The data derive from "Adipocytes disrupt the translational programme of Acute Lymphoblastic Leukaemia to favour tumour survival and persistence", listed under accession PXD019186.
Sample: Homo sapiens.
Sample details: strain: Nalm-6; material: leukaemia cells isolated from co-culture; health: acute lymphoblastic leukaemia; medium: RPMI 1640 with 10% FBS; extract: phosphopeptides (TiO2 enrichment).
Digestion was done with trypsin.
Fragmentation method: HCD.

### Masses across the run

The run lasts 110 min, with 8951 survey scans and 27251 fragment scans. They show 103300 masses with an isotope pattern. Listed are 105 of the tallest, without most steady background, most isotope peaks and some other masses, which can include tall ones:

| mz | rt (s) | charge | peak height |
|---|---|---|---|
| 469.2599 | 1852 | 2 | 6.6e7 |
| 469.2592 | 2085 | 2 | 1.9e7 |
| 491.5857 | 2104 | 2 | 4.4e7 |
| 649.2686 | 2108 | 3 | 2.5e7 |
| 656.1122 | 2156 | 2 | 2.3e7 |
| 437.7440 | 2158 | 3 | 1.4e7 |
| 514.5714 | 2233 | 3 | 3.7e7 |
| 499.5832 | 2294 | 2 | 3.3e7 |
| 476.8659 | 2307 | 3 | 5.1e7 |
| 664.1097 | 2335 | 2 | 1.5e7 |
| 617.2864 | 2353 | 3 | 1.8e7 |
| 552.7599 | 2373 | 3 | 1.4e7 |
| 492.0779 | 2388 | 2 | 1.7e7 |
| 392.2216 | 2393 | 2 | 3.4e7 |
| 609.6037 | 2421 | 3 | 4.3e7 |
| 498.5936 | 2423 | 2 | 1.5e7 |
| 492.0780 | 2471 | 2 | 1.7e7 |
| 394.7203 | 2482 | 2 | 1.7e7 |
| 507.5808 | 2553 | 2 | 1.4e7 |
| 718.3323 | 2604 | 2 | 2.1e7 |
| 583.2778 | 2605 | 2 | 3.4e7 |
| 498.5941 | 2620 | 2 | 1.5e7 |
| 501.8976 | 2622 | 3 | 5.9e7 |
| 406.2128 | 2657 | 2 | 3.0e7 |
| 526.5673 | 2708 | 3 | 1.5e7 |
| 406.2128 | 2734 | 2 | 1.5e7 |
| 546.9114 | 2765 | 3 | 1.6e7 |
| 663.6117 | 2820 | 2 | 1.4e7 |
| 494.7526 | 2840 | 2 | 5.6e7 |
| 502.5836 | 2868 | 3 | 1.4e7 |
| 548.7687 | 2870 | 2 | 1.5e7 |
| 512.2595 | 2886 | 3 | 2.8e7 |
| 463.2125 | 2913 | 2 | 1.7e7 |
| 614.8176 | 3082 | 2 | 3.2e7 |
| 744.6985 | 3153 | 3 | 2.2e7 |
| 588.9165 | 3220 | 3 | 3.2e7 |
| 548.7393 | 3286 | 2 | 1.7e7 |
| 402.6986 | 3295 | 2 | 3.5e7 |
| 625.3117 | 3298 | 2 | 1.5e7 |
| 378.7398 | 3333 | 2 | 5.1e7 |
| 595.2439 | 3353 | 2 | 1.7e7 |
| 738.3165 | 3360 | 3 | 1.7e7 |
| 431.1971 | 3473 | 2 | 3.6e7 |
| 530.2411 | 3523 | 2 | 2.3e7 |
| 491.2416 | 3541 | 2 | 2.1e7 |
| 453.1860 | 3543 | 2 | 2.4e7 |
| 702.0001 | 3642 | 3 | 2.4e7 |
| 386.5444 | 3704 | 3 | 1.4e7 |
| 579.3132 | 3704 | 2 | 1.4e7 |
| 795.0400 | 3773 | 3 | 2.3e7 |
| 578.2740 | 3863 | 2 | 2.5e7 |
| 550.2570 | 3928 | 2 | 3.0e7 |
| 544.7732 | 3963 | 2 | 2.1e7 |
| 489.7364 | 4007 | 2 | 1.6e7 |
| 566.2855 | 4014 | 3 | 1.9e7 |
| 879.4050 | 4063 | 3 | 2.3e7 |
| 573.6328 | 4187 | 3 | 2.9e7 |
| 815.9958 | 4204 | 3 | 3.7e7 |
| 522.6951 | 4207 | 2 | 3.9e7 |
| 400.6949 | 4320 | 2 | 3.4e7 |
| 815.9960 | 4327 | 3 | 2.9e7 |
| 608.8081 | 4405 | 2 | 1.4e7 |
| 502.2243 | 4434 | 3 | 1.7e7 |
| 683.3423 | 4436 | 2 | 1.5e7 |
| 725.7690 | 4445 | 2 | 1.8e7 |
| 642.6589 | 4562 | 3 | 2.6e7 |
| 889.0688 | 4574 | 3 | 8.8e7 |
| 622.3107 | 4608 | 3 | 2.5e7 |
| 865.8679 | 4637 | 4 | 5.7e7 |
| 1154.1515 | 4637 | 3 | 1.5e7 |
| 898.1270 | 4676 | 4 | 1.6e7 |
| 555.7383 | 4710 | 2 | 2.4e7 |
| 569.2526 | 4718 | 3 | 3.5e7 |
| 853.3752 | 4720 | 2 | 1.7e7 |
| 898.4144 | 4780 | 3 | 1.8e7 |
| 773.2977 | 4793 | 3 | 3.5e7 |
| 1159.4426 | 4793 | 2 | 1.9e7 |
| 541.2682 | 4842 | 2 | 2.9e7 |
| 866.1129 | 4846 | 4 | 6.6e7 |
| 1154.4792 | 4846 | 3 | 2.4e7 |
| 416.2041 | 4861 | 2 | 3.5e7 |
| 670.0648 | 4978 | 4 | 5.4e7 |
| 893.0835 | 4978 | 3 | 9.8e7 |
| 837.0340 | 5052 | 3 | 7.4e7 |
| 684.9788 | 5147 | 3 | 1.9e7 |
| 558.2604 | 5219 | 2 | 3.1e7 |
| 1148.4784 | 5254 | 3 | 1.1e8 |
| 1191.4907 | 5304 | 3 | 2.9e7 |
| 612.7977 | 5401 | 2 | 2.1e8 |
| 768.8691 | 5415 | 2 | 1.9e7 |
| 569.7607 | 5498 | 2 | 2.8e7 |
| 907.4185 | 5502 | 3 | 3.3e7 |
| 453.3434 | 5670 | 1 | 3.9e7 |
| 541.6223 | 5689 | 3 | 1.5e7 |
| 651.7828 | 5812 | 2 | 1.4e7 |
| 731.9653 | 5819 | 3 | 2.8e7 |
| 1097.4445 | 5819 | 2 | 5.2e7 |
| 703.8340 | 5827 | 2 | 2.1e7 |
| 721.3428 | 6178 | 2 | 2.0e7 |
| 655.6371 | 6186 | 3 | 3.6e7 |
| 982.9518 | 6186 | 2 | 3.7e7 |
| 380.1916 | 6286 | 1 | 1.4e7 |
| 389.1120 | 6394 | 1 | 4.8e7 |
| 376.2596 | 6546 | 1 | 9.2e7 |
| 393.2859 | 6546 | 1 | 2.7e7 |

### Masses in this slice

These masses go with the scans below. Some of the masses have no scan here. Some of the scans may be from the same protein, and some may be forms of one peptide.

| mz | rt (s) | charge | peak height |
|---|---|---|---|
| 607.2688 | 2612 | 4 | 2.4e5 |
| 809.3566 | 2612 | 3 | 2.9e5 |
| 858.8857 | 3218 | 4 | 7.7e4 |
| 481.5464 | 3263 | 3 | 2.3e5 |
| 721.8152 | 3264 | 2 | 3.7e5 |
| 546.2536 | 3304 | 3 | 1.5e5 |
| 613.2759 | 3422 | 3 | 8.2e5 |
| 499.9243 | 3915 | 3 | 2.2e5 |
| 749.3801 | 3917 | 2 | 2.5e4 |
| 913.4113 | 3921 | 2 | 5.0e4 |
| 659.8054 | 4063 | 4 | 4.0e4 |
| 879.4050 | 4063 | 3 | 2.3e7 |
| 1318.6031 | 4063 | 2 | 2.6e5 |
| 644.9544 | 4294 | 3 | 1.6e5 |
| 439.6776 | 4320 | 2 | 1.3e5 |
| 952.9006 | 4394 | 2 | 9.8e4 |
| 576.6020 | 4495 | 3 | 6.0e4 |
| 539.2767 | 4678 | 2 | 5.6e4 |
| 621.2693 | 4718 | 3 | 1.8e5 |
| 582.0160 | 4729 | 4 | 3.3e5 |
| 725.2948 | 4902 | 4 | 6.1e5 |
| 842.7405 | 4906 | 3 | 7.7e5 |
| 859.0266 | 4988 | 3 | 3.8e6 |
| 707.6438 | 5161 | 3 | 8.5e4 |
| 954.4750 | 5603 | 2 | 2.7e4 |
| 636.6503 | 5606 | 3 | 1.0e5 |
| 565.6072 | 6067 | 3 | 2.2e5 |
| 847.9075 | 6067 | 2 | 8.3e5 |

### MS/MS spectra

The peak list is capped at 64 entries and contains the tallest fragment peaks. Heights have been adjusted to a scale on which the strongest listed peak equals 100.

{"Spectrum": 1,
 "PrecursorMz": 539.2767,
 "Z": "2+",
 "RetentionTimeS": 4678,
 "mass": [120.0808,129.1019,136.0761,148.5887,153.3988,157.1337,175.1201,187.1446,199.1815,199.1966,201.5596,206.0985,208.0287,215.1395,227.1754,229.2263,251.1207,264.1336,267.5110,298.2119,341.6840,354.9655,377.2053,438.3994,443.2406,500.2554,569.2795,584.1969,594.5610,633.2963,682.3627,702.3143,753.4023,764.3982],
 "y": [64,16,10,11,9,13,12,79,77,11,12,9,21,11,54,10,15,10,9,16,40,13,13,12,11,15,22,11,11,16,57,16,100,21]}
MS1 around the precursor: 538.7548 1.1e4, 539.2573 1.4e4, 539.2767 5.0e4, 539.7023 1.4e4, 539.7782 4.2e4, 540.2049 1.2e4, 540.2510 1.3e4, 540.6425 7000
Proposed peptide: LLALS[Phospho]GPGGGR
Reliability: firm, 99%
From: Pinin (PNN, Q9H307)
Assigned peaks: y1+ = 175.12, y5+ = 443.24, y6+ = 500.26, b2+ = 227.18, b3+ = 298.21, y7-H3PO4+ = 569.28, y8-H3PO4+ = 682.36, y8-H3PO4++ = 341.68, y9-H3PO4+ = 753.40, y9-H3PO4++ = 377.21, a2+ = 199.18

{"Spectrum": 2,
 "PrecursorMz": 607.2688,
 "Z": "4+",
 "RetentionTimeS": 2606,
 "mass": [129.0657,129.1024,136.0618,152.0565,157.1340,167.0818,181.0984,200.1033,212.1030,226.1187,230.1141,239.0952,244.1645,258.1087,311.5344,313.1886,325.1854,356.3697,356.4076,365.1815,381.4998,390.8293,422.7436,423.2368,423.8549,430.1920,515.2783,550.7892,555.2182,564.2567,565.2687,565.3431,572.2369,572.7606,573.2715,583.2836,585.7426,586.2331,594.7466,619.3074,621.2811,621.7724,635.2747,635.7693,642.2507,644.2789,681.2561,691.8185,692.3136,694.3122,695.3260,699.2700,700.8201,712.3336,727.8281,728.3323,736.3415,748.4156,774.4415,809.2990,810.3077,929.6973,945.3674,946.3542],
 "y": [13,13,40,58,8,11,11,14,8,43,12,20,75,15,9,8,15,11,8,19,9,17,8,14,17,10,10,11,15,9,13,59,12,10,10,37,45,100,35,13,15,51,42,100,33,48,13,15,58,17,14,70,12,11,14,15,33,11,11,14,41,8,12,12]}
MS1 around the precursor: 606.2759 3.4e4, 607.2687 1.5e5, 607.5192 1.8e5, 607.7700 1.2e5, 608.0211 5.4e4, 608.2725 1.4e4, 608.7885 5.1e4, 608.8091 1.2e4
Proposed peptide: QESC[Carbamidomethyl]SPHHPQVLAQQGSGSS[Phospho]PK
Reliability: good, 90%
Runners-up: QESC[Carbamidomethyl]SPHHPQVLAQQGSGS[Phospho]SPK - speculative, 5%
The doubt is over which residue is modified.
From: Zinc finger protein 687 (ZNF687, Q8N1G0)
Assigned peaks, assuming the first: y2+ = 244.16, y5+ = 555.22, y6+ = 642.25, y7+ = 699.27, b2+ = 258.11, b10++ = 594.75, b11++ = 644.28, b12++ = 700.82, b13++ = 736.34, y1-H2O+ = 129.10, y3-H3PO4+ = 313.19, y7-H2O+ = 681.26, y8-NH3+ = 810.31, y8-H3PO4++ = 365.18, b8-H2O+ = 945.37, b8-NH3+ = 946.35, b10-H2O++ = 585.74, b10-NH3++ = 586.23, b11-H2O++ = 635.27, b11-NH3++ = 635.77, b12-H2O++ = 691.82, b12-NH3++ = 692.31, b13-NH3++ = 727.83, a2+ = 230.11, int. AQ = 200.10, int. PQ = 226.12, int. PQV = 325.19, b13-NH3++ isotope = 728.33

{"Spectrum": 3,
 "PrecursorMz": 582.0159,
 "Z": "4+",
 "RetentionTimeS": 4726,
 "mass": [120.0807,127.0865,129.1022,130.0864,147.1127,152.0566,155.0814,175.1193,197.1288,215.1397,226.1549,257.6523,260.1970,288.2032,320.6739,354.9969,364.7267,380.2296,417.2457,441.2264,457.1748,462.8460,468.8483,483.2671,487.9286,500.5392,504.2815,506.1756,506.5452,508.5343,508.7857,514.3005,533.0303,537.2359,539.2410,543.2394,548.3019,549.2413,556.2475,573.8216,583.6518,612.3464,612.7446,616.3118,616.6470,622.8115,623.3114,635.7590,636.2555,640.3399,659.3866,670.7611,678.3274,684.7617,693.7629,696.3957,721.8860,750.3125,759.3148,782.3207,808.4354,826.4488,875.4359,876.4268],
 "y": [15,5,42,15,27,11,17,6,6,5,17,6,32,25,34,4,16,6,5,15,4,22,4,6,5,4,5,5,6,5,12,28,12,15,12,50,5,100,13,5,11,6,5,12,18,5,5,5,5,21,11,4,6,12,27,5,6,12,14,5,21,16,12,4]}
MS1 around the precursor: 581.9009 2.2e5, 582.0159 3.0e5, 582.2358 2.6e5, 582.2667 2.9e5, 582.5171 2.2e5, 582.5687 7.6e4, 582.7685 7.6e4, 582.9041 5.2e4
Proposed peptide: no confident match

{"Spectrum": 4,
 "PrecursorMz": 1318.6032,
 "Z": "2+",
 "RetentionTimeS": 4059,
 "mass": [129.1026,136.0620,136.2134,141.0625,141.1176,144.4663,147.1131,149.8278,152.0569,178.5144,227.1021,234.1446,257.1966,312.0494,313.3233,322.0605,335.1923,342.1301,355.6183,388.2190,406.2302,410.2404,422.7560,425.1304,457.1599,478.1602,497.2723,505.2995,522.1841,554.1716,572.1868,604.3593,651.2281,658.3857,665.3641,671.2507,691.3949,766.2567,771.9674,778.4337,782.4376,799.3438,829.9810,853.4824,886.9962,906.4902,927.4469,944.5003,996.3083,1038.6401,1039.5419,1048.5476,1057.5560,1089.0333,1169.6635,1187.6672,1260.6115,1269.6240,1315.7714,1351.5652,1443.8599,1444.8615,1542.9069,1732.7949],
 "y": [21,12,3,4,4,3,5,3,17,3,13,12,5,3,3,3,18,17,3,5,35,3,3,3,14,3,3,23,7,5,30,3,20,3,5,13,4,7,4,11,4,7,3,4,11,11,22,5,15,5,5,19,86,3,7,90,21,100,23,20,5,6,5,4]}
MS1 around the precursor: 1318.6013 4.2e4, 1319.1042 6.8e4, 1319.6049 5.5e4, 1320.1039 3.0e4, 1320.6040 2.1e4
Proposed peptide: [Gln->pyro-Glu]-QES[Phospho]DPEDDDVKKPALQSSVVATSK
Reliability: firm, 99%
From: Pinin (PNN, Q9H307)
Assigned peaks: y1+ = 147.11, y2+ = 234.14, y3+ = 335.19, y4+ = 406.23, y5+ = 505.30, y6+ = 604.36, y7+ = 691.39, y8+ = 778.43, y9+ = 906.49, y12+ = 1187.67, y13+ = 1315.77, y13++ = 658.39, y14+ = 1443.86, y15+ = 1542.91, y15++ = 771.97, y17++ = 887.00, y18++ = 944.50, y20++ = 1057.56, y1-H2O+ = 129.10, y4-H2O+ = 388.22, y12-H2O+ = 1169.66, y20-H2O++ = 1048.55, b4-H3PO4+ = 425.13, b5-H3PO4+ = 522.18, b6-H3PO4+ = 651.23, b7-H3PO4+ = 766.26, b9-H3PO4+ = 996.31, b12-H3PO4+ = 1351.57, parent-H3PO4++ = 1269.62, int. PE = 227.10, int. KK = 257.20, int. DPE = 342.13, int. PALQ = 410.24, int. DPED = 457.16, int. PALQS = 497.27, int. PEDDD = 572.19, int. PEDDDV = 671.25, y14+ isotope = 1444.86

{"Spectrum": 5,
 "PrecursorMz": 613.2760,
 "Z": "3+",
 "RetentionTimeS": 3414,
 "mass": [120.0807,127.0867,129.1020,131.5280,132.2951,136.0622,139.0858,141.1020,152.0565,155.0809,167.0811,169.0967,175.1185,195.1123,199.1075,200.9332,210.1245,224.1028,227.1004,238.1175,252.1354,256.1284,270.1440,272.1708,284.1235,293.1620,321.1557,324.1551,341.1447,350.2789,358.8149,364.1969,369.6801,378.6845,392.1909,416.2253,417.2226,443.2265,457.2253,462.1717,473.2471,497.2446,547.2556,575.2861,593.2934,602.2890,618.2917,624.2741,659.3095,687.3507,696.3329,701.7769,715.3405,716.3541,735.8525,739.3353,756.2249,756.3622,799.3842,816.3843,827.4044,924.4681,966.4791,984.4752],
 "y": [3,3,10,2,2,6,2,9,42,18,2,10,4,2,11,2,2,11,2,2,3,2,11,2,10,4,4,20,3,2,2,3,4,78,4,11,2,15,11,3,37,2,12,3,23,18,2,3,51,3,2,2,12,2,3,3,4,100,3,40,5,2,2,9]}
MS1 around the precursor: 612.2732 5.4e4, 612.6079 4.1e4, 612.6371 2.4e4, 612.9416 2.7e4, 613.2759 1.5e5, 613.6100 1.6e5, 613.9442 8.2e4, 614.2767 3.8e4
Proposed peptide: TPAPPEPGS[Phospho]PAPGEGPSGR
Reliability: firm, 99%
From: TCF3 fusion partner (TFPT, P0C1Z6)
Assigned peaks: y1+ = 175.12, y4+ = 416.23, y5+ = 473.25, y6+ = 602.29, y7+ = 659.31, y8+ = 756.36, y8++ = 378.68, y9+ = 827.40, b2+ = 199.11, b3+ = 270.14, b6+ = 593.29, y7-H2O++ = 321.16, y8-NH3+ = 739.34, y8-H2O++ = 369.68, y11-H3PO4++ = 497.24, y16-H3PO4++ = 735.85, b3-H2O+ = 252.14, b6-H2O+ = 575.29, b9-H3PO4+ = 816.38, b11-H3PO4+ = 984.48, int. PG-CO = 127.09, int. PA-CO = 141.10, int. PG = 155.08, int. PA = 169.10, int. PP = 195.11, int. PE = 227.10, int. EPG = 284.12, int. PPE = 324.16, int. PGEG = 341.14

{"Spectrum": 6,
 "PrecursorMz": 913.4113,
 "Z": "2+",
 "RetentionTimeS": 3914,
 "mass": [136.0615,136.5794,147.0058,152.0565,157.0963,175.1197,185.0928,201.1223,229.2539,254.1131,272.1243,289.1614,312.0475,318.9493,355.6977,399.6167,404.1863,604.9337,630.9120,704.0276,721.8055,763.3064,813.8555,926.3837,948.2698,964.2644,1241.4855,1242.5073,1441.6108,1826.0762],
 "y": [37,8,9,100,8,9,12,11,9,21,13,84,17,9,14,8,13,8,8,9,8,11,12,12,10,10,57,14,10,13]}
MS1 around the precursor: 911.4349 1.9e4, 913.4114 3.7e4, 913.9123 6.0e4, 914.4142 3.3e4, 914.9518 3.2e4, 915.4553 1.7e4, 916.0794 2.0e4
Proposed peptide: ISPSSLSNNYNNMN[Deamidated]NR
Reliability: good, 95%
From: Ubiquitin carboxyl-terminal hydrolase 15 (USP15, Q9Y4E8)
Assigned peaks: y1+ = 175.12, y2+ = 289.16, y3+ = 404.19, y6+ = 763.31, y7+ = 926.38, y10+ = 1241.49, y12+ = 1441.61, b2+ = 201.12, int. SPS-H2O = 254.11, int. SPS = 272.12

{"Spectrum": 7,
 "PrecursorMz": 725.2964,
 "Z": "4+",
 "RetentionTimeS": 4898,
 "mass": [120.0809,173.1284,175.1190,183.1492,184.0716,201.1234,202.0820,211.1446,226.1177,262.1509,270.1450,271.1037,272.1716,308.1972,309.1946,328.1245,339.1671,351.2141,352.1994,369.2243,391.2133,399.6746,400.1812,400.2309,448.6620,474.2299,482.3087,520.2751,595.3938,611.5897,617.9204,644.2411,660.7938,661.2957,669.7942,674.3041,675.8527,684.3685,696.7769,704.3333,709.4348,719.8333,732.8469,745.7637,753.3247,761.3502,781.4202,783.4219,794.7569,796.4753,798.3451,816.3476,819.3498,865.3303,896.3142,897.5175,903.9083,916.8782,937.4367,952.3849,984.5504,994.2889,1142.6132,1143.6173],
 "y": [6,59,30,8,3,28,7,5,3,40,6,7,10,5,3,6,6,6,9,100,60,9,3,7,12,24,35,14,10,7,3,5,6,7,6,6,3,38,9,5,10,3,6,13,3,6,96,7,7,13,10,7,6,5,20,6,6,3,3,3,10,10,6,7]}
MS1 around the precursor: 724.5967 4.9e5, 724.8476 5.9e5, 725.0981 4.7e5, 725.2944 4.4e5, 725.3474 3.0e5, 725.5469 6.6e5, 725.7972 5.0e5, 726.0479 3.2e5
Proposed peptide: S[Phospho]RS[Phospho]RS[Phospho]PT[Phospho]PPSSAGLGSNSAPPIPDSR
Reliability: speculative, 25%
Runners-up: S[Phospho]RSRS[Phospho]PT[Phospho]PPSS[Phospho]AGLGSNSAPPIPDSR - speculative, 15%; S[Phospho]RSRS[Phospho]PT[Phospho]PPS[Phospho]SAGLGSNSAPPIPDSR - speculative, 10%; S[Phospho]RS[Phospho]RS[Phospho]PTPPSS[Phospho]AGLGSNSAPPIPDSR - speculative, 10%
The doubt is over which residue is modified.
From: Calcium homeostasis endoplasmic reticulum protein (CHERP, Q8IWX8), if the peptide is right
Assigned peaks, assuming the first: y1+ = 175.12, y2+ = 262.15, y4+ = 474.23, y6+ = 684.37, y7+ = 781.42, y7++ = 391.21, b13++ = 794.76, b7-H3PO4+ = 994.29, b13-H3PO4++ = 745.76, int. PPI = 308.20, int. PSSAG = 400.18, int. PPIPD = 520.28

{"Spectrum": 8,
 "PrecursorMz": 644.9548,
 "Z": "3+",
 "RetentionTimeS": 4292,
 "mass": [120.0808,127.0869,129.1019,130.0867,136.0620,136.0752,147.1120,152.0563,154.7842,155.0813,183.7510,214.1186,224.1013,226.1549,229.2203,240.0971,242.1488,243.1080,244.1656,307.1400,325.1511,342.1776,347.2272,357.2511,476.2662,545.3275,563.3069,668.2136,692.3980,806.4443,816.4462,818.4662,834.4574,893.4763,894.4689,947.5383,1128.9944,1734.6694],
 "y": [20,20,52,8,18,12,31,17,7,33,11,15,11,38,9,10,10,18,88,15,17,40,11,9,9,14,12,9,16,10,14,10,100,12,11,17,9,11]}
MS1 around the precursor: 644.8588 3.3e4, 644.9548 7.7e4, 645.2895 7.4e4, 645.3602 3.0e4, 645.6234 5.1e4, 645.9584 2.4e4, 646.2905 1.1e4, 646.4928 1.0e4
Proposed peptide: GPST[Phospho]PKS[Phospho]PGASNFSTLPK
Reliability: tentative, 50%
Runners-up: GPS[Phospho]TPKS[Phospho]PGASNFSTLPK - tentative, 40%
The doubt is over which residue is modified.
From: Ubiquitin carboxyl-terminal hydrolase 15 (USP15, Q9Y4E8)
Assigned peaks, assuming the first: y1+ = 147.11, y2+ = 244.17, y3+ = 357.25, y5+ = 545.33, y6+ = 692.40, y7+ = 806.44, y8+ = 893.48, b2+ = 155.08, y1-H2O+ = 129.10, y1-NH3+ = 130.09, y2-H2O+ = 226.15, b3-H2O+ = 224.10, b4-H3PO4+ = 325.15, a2+ = 127.09, a3+ = 214.12, F immonium = 120.08

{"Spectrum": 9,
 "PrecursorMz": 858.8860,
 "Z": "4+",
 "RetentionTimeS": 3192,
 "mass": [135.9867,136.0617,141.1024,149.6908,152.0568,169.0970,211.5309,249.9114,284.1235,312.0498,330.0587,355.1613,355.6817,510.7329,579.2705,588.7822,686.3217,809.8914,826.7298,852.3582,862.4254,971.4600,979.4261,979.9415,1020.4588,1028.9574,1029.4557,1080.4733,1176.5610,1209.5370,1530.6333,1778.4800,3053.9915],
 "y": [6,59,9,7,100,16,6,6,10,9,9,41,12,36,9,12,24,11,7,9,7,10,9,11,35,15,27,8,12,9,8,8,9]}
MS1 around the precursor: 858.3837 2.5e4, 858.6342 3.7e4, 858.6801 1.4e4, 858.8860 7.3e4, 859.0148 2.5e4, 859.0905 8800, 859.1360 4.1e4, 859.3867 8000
Proposed peptide: RAGSSASS[Phospho]PPSASSSPHPSAAVPAADPADSASGSSNK with an M+2 precursor
Reliability: speculative, 30%
Runners-up: RAGSSASSPPSASSS[Phospho]PHPSAAVPAADPADSASGSSNK with an M+2 precursor - speculative, 10%; RAGSSAS[Phospho]SPPSASSSPHPSAAVPAADPADSASGSSNK with an M+2 precursor - speculative, 5%
The doubt is over which residue is modified.
From: Terminal nucleotidyltransferase 4B (TENT4B, Q8NDF8), if the peptide is right
Assigned peaks, assuming the first: y6+ = 579.27, y11+ = 1020.46, y11++ = 510.73, b21++ = 979.43, b22++ = 1028.96, b8-H3PO4+ = 686.32, int. ADP = 284.12, int. PAAD = 355.16, b22++ isotope = 1029.46

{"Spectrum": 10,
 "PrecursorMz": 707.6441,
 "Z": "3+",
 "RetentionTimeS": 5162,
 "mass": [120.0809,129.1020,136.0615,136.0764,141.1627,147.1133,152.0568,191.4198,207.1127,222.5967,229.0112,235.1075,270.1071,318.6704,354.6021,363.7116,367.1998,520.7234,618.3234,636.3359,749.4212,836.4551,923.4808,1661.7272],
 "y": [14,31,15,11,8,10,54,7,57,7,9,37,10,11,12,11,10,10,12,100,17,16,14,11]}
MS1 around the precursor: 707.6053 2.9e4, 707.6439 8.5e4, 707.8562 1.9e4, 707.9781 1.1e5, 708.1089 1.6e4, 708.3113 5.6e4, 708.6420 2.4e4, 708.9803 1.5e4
Proposed peptide: SFENS[Phospho]PGDLGNSSLPTAGYK
Reliability: good, 90%
From: Protein AF-10 (MLLT10, P55197)
Assigned peaks: y1+ = 147.11, y3+ = 367.20, y6+ = 636.34, y6++ = 318.67, y7+ = 749.42, y8+ = 836.46, y9+ = 923.48, b2+ = 235.11, y1-H2O+ = 129.10, y6-H2O+ = 618.32, a2+ = 207.11, int. PGD = 270.11, F immonium = 120.08, Y immonium = 136.08

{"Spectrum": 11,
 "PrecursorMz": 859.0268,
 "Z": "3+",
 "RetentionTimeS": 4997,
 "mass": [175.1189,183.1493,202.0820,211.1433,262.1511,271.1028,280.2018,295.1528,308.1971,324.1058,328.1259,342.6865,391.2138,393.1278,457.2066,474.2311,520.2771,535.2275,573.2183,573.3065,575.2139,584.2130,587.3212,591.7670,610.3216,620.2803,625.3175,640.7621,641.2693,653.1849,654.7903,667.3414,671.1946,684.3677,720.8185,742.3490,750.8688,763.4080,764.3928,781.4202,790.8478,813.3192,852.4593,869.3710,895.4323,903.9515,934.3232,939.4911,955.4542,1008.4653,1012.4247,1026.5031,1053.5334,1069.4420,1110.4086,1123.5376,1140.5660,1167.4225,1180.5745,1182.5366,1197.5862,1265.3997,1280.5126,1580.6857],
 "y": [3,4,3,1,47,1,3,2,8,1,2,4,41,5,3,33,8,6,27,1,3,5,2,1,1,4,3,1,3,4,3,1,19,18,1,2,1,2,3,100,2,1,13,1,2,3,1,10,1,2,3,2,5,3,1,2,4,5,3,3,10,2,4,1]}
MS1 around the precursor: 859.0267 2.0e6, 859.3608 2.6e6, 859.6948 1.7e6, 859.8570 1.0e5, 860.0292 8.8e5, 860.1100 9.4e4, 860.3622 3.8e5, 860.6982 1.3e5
Proposed peptide: S[Phospho]RS[Phospho]PT[Phospho]PPSSAGLGSNSAPPIPDSR
Reliability: good, 95%
From: Calcium homeostasis endoplasmic reticulum protein (CHERP, Q8IWX8)
Assigned peaks: y1+ = 175.12, y2+ = 262.15, y4+ = 474.23, y6+ = 684.37, y6++ = 342.69, y7+ = 781.42, y7++ = 391.21, y8+ = 852.46, y9+ = 939.49, y10+ = 1053.53, y11+ = 1140.57, y12+ = 1197.59, y19++ = 903.95, b2+ = 324.11, b11+ = 1265.40, y4-NH3+ = 457.21, y6-NH3+ = 667.34, y7-H2O+ = 763.41, y7-NH3+ = 764.39, y11-NH3+ = 1123.54, y19-NH3++ = 895.43, b3-H3PO4+ = 393.13, b5-H3PO4+ = 671.19, b10-H3PO4+ = 1110.41, b11-H3PO4+ = 1167.42, b11-H3PO4++ = 584.21, b12-H3PO4+ = 1280.51, b12-H3PO4++ = 640.76, b16-H3PO4++ = 813.32, int. PI-CO = 183.15, int. SN = 202.08, int. PI = 211.14, int. PPI = 308.20, int. PPIPD = 520.28

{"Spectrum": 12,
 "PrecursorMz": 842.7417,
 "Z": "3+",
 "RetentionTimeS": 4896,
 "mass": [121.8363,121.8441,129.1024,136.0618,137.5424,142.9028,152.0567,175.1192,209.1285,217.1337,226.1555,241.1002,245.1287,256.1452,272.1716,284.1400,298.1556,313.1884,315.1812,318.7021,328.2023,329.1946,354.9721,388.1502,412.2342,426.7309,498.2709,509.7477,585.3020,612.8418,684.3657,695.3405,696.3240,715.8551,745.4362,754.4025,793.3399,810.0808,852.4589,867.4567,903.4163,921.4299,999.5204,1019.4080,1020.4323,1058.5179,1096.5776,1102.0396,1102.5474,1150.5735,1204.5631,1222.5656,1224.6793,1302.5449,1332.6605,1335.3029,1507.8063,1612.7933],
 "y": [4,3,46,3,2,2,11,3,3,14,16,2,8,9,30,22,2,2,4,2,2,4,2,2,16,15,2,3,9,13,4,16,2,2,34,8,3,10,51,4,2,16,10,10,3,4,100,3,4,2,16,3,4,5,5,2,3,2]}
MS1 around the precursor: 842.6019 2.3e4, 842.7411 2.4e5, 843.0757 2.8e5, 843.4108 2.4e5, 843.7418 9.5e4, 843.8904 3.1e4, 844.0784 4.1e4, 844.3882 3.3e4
Proposed peptide: KPSPSES[Phospho]PEPWKPFPAVSPEPR
Reliability: fair, 75%
Runners-up: KPSPS[Phospho]ESPEPWKPFPAVSPEPR - speculative, 20%
The doubt is over which residue is modified.
From: Chromosome alignment-maintaining phosphoprotein 1 (CHAMP1, Q96JM3)
Assigned peaks, assuming the first: y1+ = 175.12, y2+ = 272.17, y4+ = 498.27, y5+ = 585.30, y6+ = 684.37, y8+ = 852.46, y8++ = 426.73, y9+ = 999.52, y10+ = 1096.58, y11+ = 1224.68, y11++ = 612.84, y13+ = 1507.81, y13++ = 754.40, y15++ = 867.46, b2+ = 226.16, b3+ = 313.19, b9+ = 1019.41, b11+ = 1302.54, y19-H3PO4++ = 1058.52, y20-H3PO4++ = 1102.04, y21-H3PO4++ = 1150.57, b2-NH3+ = 209.13, b7-H3PO4+ = 695.34, b7-H2O++ = 388.15, b9-H3PO4+ = 921.43, b10-H3PO4++ = 509.75, b11-H3PO4+ = 1204.56, b12-H3PO4+ = 1332.66, parent-H3PO4+++ = 810.08, int. PF-CO = 217.13, int. PF = 245.13, int. PW-CO = 256.15, int. PW = 284.14, int. WK = 315.18, int. PWK = 412.23, y20-H3PO4++ isotope = 1102.55

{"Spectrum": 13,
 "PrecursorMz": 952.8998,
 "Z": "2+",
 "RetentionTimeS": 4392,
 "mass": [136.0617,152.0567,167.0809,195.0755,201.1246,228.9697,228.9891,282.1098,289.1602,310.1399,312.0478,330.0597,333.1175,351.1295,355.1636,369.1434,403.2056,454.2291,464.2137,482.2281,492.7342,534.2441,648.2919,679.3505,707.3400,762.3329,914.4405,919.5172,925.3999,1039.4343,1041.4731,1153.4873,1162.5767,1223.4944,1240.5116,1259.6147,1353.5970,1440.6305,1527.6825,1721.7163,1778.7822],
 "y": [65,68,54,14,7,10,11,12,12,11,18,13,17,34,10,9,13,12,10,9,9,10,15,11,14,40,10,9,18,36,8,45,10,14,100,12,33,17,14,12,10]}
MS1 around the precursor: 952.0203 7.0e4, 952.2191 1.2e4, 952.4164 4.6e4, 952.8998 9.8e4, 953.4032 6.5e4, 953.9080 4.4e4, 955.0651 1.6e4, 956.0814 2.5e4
Proposed peptide: IS[Phospho]PSSLSNNYNNMNNR
Reliability: fair, 75%
Runners-up: ISPS[Phospho]SLSNNYNNMNNR - speculative, 25%
The doubt is over which residue is modified.
From: Ubiquitin carboxyl-terminal hydrolase 15 (USP15, Q9Y4E8)
Assigned peaks, assuming the first: y2+ = 289.16, y3+ = 403.21, y4+ = 534.24, y5+ = 648.29, y6+ = 762.33, y7+ = 925.40, y8+ = 1039.43, y9+ = 1153.49, y10+ = 1240.51, y11+ = 1353.60, y12+ = 1440.63, y13+ = 1527.68, y10-NH3+ = 1223.49, b5-H3PO4+ = 454.23, int. SL = 201.12

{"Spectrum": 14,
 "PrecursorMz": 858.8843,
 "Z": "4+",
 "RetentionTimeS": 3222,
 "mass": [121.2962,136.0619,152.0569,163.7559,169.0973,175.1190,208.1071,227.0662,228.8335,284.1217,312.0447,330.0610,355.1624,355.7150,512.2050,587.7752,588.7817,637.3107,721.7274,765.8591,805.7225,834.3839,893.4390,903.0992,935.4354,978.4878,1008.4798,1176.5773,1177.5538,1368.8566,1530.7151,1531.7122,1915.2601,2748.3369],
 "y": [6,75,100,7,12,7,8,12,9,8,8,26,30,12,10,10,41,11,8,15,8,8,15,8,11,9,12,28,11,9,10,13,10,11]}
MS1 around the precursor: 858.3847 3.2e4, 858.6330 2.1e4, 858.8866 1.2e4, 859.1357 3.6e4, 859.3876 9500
Proposed peptide: AGSSASS[Phospho]PPSASSSPHPSAAVPAADPADSASGSSNKR with an M+2 precursor
Reliability: speculative, 15%
Runners-up: AGSSASSPPSASSS[Phospho]PHPSAAVPAADPADSASGSSNKR with an M+2 precursor - speculative, 15%
The doubt is over which residue is modified.
From: Terminal nucleotidyltransferase 4B (TENT4B, Q8NDF8), if the peptide is right
Assigned peaks, assuming the first: y1+ = 175.12, y9+ = 893.44, y10+ = 1008.48, y12+ = 1176.58, y12++ = 588.78, y16+ = 1530.72, y16++ = 765.86, y21++ = 978.49, int. ADP = 284.12, int. PAAD = 355.16, y16+ isotope = 1531.71

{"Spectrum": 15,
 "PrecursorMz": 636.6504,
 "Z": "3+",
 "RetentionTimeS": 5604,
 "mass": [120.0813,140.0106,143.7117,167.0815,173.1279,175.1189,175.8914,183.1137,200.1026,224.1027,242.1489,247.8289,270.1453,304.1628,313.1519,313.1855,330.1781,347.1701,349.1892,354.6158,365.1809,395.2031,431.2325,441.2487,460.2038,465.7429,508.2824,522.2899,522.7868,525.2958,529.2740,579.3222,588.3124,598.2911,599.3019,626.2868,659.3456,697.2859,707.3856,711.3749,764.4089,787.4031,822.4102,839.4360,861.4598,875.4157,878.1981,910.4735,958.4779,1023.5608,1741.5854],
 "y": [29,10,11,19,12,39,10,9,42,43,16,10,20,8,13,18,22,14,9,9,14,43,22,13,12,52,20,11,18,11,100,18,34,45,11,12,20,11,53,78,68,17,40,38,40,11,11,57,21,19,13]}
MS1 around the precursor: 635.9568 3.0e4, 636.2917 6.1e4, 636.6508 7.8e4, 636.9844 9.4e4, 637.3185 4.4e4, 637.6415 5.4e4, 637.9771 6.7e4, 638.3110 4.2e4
Proposed peptide: IQAQFAQLAQLS[Phospho]PQER
Reliability: firm, 99%
From: Signal transducer and activator of transcription 5A (STAT5A, P42229)
Assigned peaks: y1+ = 175.12, y2+ = 304.16, y4+ = 529.27, b2+ = 242.15, b3+ = 313.19, b4+ = 441.25, b5+ = 588.31, b6+ = 659.35, b7+ = 787.40, y5-H3PO4+ = 598.29, y6-H3PO4+ = 711.37, y7-H3PO4+ = 839.44, y7-H2O++ = 460.20, y8-H3PO4+ = 910.47, y9-H3PO4+ = 1023.56, int. QA = 200.10, int. AQF = 347.17, F immonium = 120.08

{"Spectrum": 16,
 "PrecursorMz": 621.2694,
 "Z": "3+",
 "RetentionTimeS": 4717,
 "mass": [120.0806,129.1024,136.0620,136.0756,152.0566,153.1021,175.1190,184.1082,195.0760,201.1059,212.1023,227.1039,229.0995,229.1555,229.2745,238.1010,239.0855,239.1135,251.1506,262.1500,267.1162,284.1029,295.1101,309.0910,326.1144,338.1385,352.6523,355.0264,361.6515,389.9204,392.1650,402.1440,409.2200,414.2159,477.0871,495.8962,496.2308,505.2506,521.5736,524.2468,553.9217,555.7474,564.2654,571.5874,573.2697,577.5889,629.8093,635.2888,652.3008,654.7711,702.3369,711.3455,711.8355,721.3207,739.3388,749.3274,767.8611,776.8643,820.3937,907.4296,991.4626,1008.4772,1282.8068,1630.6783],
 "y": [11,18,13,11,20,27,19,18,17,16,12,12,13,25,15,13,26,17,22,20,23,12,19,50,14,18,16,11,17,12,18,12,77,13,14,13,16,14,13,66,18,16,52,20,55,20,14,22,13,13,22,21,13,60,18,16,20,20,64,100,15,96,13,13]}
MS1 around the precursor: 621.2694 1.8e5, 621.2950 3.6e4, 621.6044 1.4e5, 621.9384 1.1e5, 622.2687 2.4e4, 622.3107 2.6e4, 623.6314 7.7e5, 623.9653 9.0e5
Proposed peptide: NPMYIHTSVS[Phospho]QDFSR
Reliability: fair, 80%
Runners-up: NPMYIHTS[Phospho]VSQDFSR - speculative, 20%
The doubt is over which residue is modified.
From: Sex comb on midleg-like protein 2 (SCML2, Q9UQR0)
Assigned peaks, assuming the first: y1+ = 175.12, y2+ = 262.15, y3+ = 409.22, y4+ = 524.25, y5+ = 652.30, b2+ = 212.10, y6-H3PO4+ = 721.32, y7-H3PO4+ = 820.39, y8-H3PO4+ = 907.43, y9-H3PO4+ = 1008.48, y10-H3PO4++ = 573.27, y11-H3PO4++ = 629.81, y12-H3PO4++ = 711.35, y13-H3PO4++ = 776.86, b2-NH3+ = 195.08, b3-NH3+ = 326.11, a2+ = 184.11, int. PM-CO = 201.11, int. PM = 229.10, int. HT = 239.11, int. IH = 251.15, int. MY-CO = 267.12, int. MY = 295.11, int. PMY = 392.17, int. YIH = 414.22, int. PMYI = 505.25, F immonium = 120.08, Y immonium = 136.08

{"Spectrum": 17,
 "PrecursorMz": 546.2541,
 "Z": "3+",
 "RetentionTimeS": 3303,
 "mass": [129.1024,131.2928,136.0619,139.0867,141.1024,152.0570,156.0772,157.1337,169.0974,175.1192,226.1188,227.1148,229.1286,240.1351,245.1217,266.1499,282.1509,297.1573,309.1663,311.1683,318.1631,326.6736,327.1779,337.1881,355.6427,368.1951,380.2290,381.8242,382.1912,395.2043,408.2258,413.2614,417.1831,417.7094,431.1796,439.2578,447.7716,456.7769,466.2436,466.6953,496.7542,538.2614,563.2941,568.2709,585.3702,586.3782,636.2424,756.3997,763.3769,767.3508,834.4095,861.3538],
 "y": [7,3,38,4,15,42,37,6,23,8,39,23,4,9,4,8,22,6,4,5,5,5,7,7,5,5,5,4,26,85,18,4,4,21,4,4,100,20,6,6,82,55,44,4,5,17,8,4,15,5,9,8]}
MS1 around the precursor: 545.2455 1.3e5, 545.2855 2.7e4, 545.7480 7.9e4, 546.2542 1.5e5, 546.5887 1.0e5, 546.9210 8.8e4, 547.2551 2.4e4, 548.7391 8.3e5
Proposed peptide: APAGPSLEETSVSS[Phospho]PK
Reliability: speculative, 30%
Runners-up: APAGPSLEET[Phospho]SVSSPK - speculative, 10%; APAGPS[Phospho]LEETSVSSPK - speculative, 10%; APAGPSLEETSVS[Phospho]SPK - speculative, 5%
The doubt is over which residue is modified.
From: HEAT repeat-containing protein 6 (HEATR6, Q6AI08), if the peptide is right
Assigned peaks, assuming the first: b2+ = 169.10, b3+ = 240.14, b4+ = 297.16, y1-H2O+ = 129.10, b9-H2O+ = 834.41, a2+ = 141.10

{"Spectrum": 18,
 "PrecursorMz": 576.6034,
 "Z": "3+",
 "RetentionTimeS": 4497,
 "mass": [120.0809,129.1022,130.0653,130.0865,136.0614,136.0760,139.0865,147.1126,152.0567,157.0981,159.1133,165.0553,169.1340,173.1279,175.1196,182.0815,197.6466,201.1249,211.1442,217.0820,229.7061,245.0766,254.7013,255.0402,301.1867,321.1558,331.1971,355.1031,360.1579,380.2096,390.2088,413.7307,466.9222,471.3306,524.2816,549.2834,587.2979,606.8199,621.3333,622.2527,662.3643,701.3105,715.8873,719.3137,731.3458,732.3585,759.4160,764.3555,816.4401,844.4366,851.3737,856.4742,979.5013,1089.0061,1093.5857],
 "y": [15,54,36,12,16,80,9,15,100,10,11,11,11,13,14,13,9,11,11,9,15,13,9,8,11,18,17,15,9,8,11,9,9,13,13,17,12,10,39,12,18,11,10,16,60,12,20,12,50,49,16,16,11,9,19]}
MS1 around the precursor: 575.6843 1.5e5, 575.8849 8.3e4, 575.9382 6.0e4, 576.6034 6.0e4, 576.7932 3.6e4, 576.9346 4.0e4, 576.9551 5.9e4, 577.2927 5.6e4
Proposed peptide: RAMLDSGIYPPGS[Phospho]PGK with an M+2 precursor
Reliability: good, 85%
From: SNARE-associated protein Snapin (SNAPIN, O95295)
Assigned peaks: y1+ = 147.11, y3+ = 301.19, y6+ = 622.25, y7+ = 719.31, y7++ = 360.16, b5+ = 587.30, b7+ = 731.35, b8+ = 844.44, y1-H2O+ = 129.10, y1-NH3+ = 130.09, y6-H3PO4+ = 524.28, y7-H3PO4+ = 621.33, y7-H2O+ = 701.31, a3+ = 331.20, a8+ = 816.44, Y immonium = 136.08

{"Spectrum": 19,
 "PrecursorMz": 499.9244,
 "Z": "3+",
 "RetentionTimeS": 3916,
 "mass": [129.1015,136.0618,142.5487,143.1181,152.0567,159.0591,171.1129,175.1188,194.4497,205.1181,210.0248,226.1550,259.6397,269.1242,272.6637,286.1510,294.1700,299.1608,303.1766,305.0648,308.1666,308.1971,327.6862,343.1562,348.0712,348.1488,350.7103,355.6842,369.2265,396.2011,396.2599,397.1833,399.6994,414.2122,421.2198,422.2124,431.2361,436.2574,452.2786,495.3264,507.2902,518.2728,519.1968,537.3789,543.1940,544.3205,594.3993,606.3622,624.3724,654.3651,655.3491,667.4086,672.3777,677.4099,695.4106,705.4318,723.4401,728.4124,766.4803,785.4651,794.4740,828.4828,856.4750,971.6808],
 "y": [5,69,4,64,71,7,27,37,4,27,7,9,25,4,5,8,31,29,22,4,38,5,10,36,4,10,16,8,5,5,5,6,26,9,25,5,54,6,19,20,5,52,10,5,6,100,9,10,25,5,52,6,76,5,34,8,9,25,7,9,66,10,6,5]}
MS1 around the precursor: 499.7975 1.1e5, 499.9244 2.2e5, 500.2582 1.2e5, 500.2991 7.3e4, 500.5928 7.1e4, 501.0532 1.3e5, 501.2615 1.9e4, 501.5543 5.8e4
Proposed peptide: TLHS[Phospho]PPLQLQQR
Reliability: good, 85%
Runners-up: T[Phospho]LHSPPLQLQQR - speculative, 10%
The doubt is over which residue is modified.
From: Inositol hexakisphosphate and diphosphoinositol-pentakisphosphate kinase 1 (PPIP5K1, Q6PFW1)
Assigned peaks, assuming the first: y1+ = 175.12, y2+ = 303.18, y3+ = 431.24, y4+ = 544.32, y4++ = 272.66, y5+ = 672.38, y6+ = 785.47, b4+ = 519.20, y2-NH3+ = 286.15, y3-NH3+ = 414.21, y5-NH3+ = 655.35, b4-H3PO4+ = 421.22, b5-H3PO4+ = 518.27, b5-H3PO4++ = 259.64, b6-H3PO4++ = 308.17, b6-H2O++ = 348.15, b7-H3PO4+ = 728.41, b8-H3PO4+ = 856.48, int. HS[Phospho] = 305.06, int. PPL = 308.20, int. PPLQ = 436.26

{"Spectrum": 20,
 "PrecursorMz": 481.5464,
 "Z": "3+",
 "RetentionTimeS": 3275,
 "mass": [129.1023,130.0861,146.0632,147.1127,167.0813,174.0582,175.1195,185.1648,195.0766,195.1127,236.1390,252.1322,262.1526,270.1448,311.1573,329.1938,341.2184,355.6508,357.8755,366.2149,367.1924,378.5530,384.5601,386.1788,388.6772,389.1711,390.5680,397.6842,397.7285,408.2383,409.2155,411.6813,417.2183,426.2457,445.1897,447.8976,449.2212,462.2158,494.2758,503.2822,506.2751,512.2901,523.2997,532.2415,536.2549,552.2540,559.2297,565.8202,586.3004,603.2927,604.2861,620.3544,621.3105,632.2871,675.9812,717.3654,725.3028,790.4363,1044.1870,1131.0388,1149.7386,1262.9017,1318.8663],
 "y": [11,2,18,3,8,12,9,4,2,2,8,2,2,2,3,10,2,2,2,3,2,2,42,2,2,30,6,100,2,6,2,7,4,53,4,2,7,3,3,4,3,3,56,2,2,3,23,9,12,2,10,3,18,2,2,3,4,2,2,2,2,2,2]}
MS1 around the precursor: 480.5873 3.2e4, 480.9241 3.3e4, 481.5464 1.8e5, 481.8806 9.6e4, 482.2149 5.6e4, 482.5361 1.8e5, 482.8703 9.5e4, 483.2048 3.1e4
Proposed peptide: [Acetyl]-MDRNPS[Phospho]PPPPGR
Reliability: firm, 99%
From: Protein SAAL1 (SAAL1, Q96ER3)
Assigned peaks: y1+ = 175.12, y3+ = 329.19, y4+ = 426.25, y5+ = 523.30, y5++ = 262.15, y6+ = 620.35, b1+ = 174.06, b3+ = 445.19, b4+ = 559.23, y4-H2O+ = 408.24, y4-NH3+ = 409.22, y5-NH3+ = 506.28, y11-H3PO4++ = 586.30, b6-H3PO4+ = 725.30, b7-H3PO4++ = 411.68, a1+ = 146.06, int. PPG = 252.13, int. DRN = 386.18

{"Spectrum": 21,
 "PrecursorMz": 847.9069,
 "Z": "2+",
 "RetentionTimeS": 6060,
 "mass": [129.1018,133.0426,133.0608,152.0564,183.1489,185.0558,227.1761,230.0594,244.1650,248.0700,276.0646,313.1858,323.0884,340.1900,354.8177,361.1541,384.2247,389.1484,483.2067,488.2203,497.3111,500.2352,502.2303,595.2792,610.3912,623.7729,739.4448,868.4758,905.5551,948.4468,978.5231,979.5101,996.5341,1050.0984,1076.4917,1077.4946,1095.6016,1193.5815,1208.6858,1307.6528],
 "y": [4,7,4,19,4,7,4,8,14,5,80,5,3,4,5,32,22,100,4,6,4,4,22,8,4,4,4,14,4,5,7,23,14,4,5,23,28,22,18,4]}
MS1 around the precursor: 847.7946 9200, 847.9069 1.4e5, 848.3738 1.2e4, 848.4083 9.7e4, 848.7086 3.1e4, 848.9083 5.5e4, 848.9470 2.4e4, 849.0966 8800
Proposed peptide: C[Carbamidomethyl]DILVQEELLAS[Phospho]PK
Reliability: firm, 99%
From: Chromosome alignment-maintaining phosphoprotein 1 (CHAMP1, Q96JM3)
Assigned peaks: y2+ = 244.17, y5+ = 595.28, y10+ = 1193.58, b2+ = 276.06, b3+ = 389.15, b4+ = 502.23, y1-H2O+ = 129.10, y3-H3PO4+ = 313.19, y4-H3PO4+ = 384.22, y5-H3PO4+ = 497.31, y6-H3PO4+ = 610.39, y8-H3PO4+ = 868.48, y8-H2O+ = 948.45, y9-H3PO4+ = 996.53, y9-H2O+ = 1076.49, y9-NH3+ = 1077.49, y10-H3PO4+ = 1095.60, y11-H3PO4+ = 1208.69, a1+ = 133.04, a2+ = 248.07, a3+ = 361.15, int. IL = 227.18, int. QEEL = 500.24

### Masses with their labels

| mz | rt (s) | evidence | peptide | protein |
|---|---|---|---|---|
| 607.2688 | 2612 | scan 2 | QESC[Carbamidomethyl]SPHHPQVLAQQGSGSS[Phospho]PK (site uncertain) | ZNF687 |
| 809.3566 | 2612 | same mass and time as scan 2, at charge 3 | QESC[Carbamidomethyl]SPHHPQVLAQQGSGSS[Phospho]PK (site uncertain) | ZNF687 |
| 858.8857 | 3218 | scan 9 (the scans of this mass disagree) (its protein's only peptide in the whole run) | RAGSSASS[Phospho]PPSASSSPHPSAAVPAADPADSASGSSNK with an M+2 precursor (only a guess) | TENT4B, if the peptide is right (rests on one peptide) |
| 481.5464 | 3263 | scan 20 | [Acetyl]-MDRNPS[Phospho]PPPPGR | SAAL1 |
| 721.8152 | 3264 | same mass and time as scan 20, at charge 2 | [Acetyl]-MDRNPS[Phospho]PPPPGR | SAAL1 |
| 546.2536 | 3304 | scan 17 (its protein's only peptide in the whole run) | APAGPSLEETSVSS[Phospho]PK (only a guess) | HEATR6, if the peptide is right (rests on one peptide) |
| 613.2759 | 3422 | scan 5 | TPAPPEPGS[Phospho]PAPGEGPSGR | TFPT |
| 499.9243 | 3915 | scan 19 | TLHS[Phospho]PPLQLQQR (site uncertain) | PPIP5K1 |
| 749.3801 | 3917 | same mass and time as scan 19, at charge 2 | TLHS[Phospho]PPLQLQQR (site uncertain) | PPIP5K1 |
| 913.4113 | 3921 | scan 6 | ISPSSLSNNYNNMN[Deamidated]NR | USP15 |
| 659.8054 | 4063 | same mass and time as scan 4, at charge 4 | [Gln->pyro-Glu]-QES[Phospho]DPEDDDVKKPALQSSVVATSK | PNN |
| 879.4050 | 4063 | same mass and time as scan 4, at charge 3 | [Gln->pyro-Glu]-QES[Phospho]DPEDDDVKKPALQSSVVATSK | PNN |
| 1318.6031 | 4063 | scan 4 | [Gln->pyro-Glu]-QES[Phospho]DPEDDDVKKPALQSSVVATSK | PNN |
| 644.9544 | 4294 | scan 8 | GPST[Phospho]PKS[Phospho]PGASNFSTLPK (site uncertain) | USP15 |
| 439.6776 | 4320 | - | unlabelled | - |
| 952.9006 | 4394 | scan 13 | IS[Phospho]PSSLSNNYNNMNNR (site uncertain) | USP15 |
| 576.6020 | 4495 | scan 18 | RAMLDSGIYPPGS[Phospho]PGK with an M+2 precursor | SNAPIN |
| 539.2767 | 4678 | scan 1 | LLALS[Phospho]GPGGGR | PNN |
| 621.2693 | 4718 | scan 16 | NPMYIHTSVS[Phospho]QDFSR (site uncertain) | SCML2 |
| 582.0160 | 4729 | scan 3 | unlabelled | - |
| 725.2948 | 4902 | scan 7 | S[Phospho]RS[Phospho]RS[Phospho]PT[Phospho]PPSSAGLGSNSAPPIPDSR (only a guess) | CHERP, if the peptide is right |
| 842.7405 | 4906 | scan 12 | KPSPSES[Phospho]PEPWKPFPAVSPEPR (site uncertain) | CHAMP1 |
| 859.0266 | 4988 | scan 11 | S[Phospho]RS[Phospho]PT[Phospho]PPSSAGLGSNSAPPIPDSR | CHERP |
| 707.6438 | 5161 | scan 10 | SFENS[Phospho]PGDLGNSSLPTAGYK | MLLT10 |
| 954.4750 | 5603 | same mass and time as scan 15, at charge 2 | IQAQFAQLAQLS[Phospho]PQER | STAT5A |
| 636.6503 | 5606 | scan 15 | IQAQFAQLAQLS[Phospho]PQER | STAT5A |
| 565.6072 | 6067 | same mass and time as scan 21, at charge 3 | C[Carbamidomethyl]DILVQEELLAS[Phospho]PK | CHAMP1 |
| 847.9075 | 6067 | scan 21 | C[Carbamidomethyl]DILVQEELLAS[Phospho]PK | CHAMP1 |

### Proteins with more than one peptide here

- Scans 1 and 4: 2 peptides of Pinin (PNN, Q9H307). These scans cover residues 44-54 and 98-121 of its 717 residues.
- Scans 6, 8 and 13: 2 peptides of Ubiquitin carboxyl-terminal hydrolase 15 (USP15, Q9Y4E8). These scans cover residues 223-256 of its 981 residues.
- Scans 12 and 21: 2 peptides of Chromosome alignment-maintaining phosphoprotein 1 (CHAMP1, Q96JM3). These scans cover residues 280-301 and 592-605 of its 812 residues.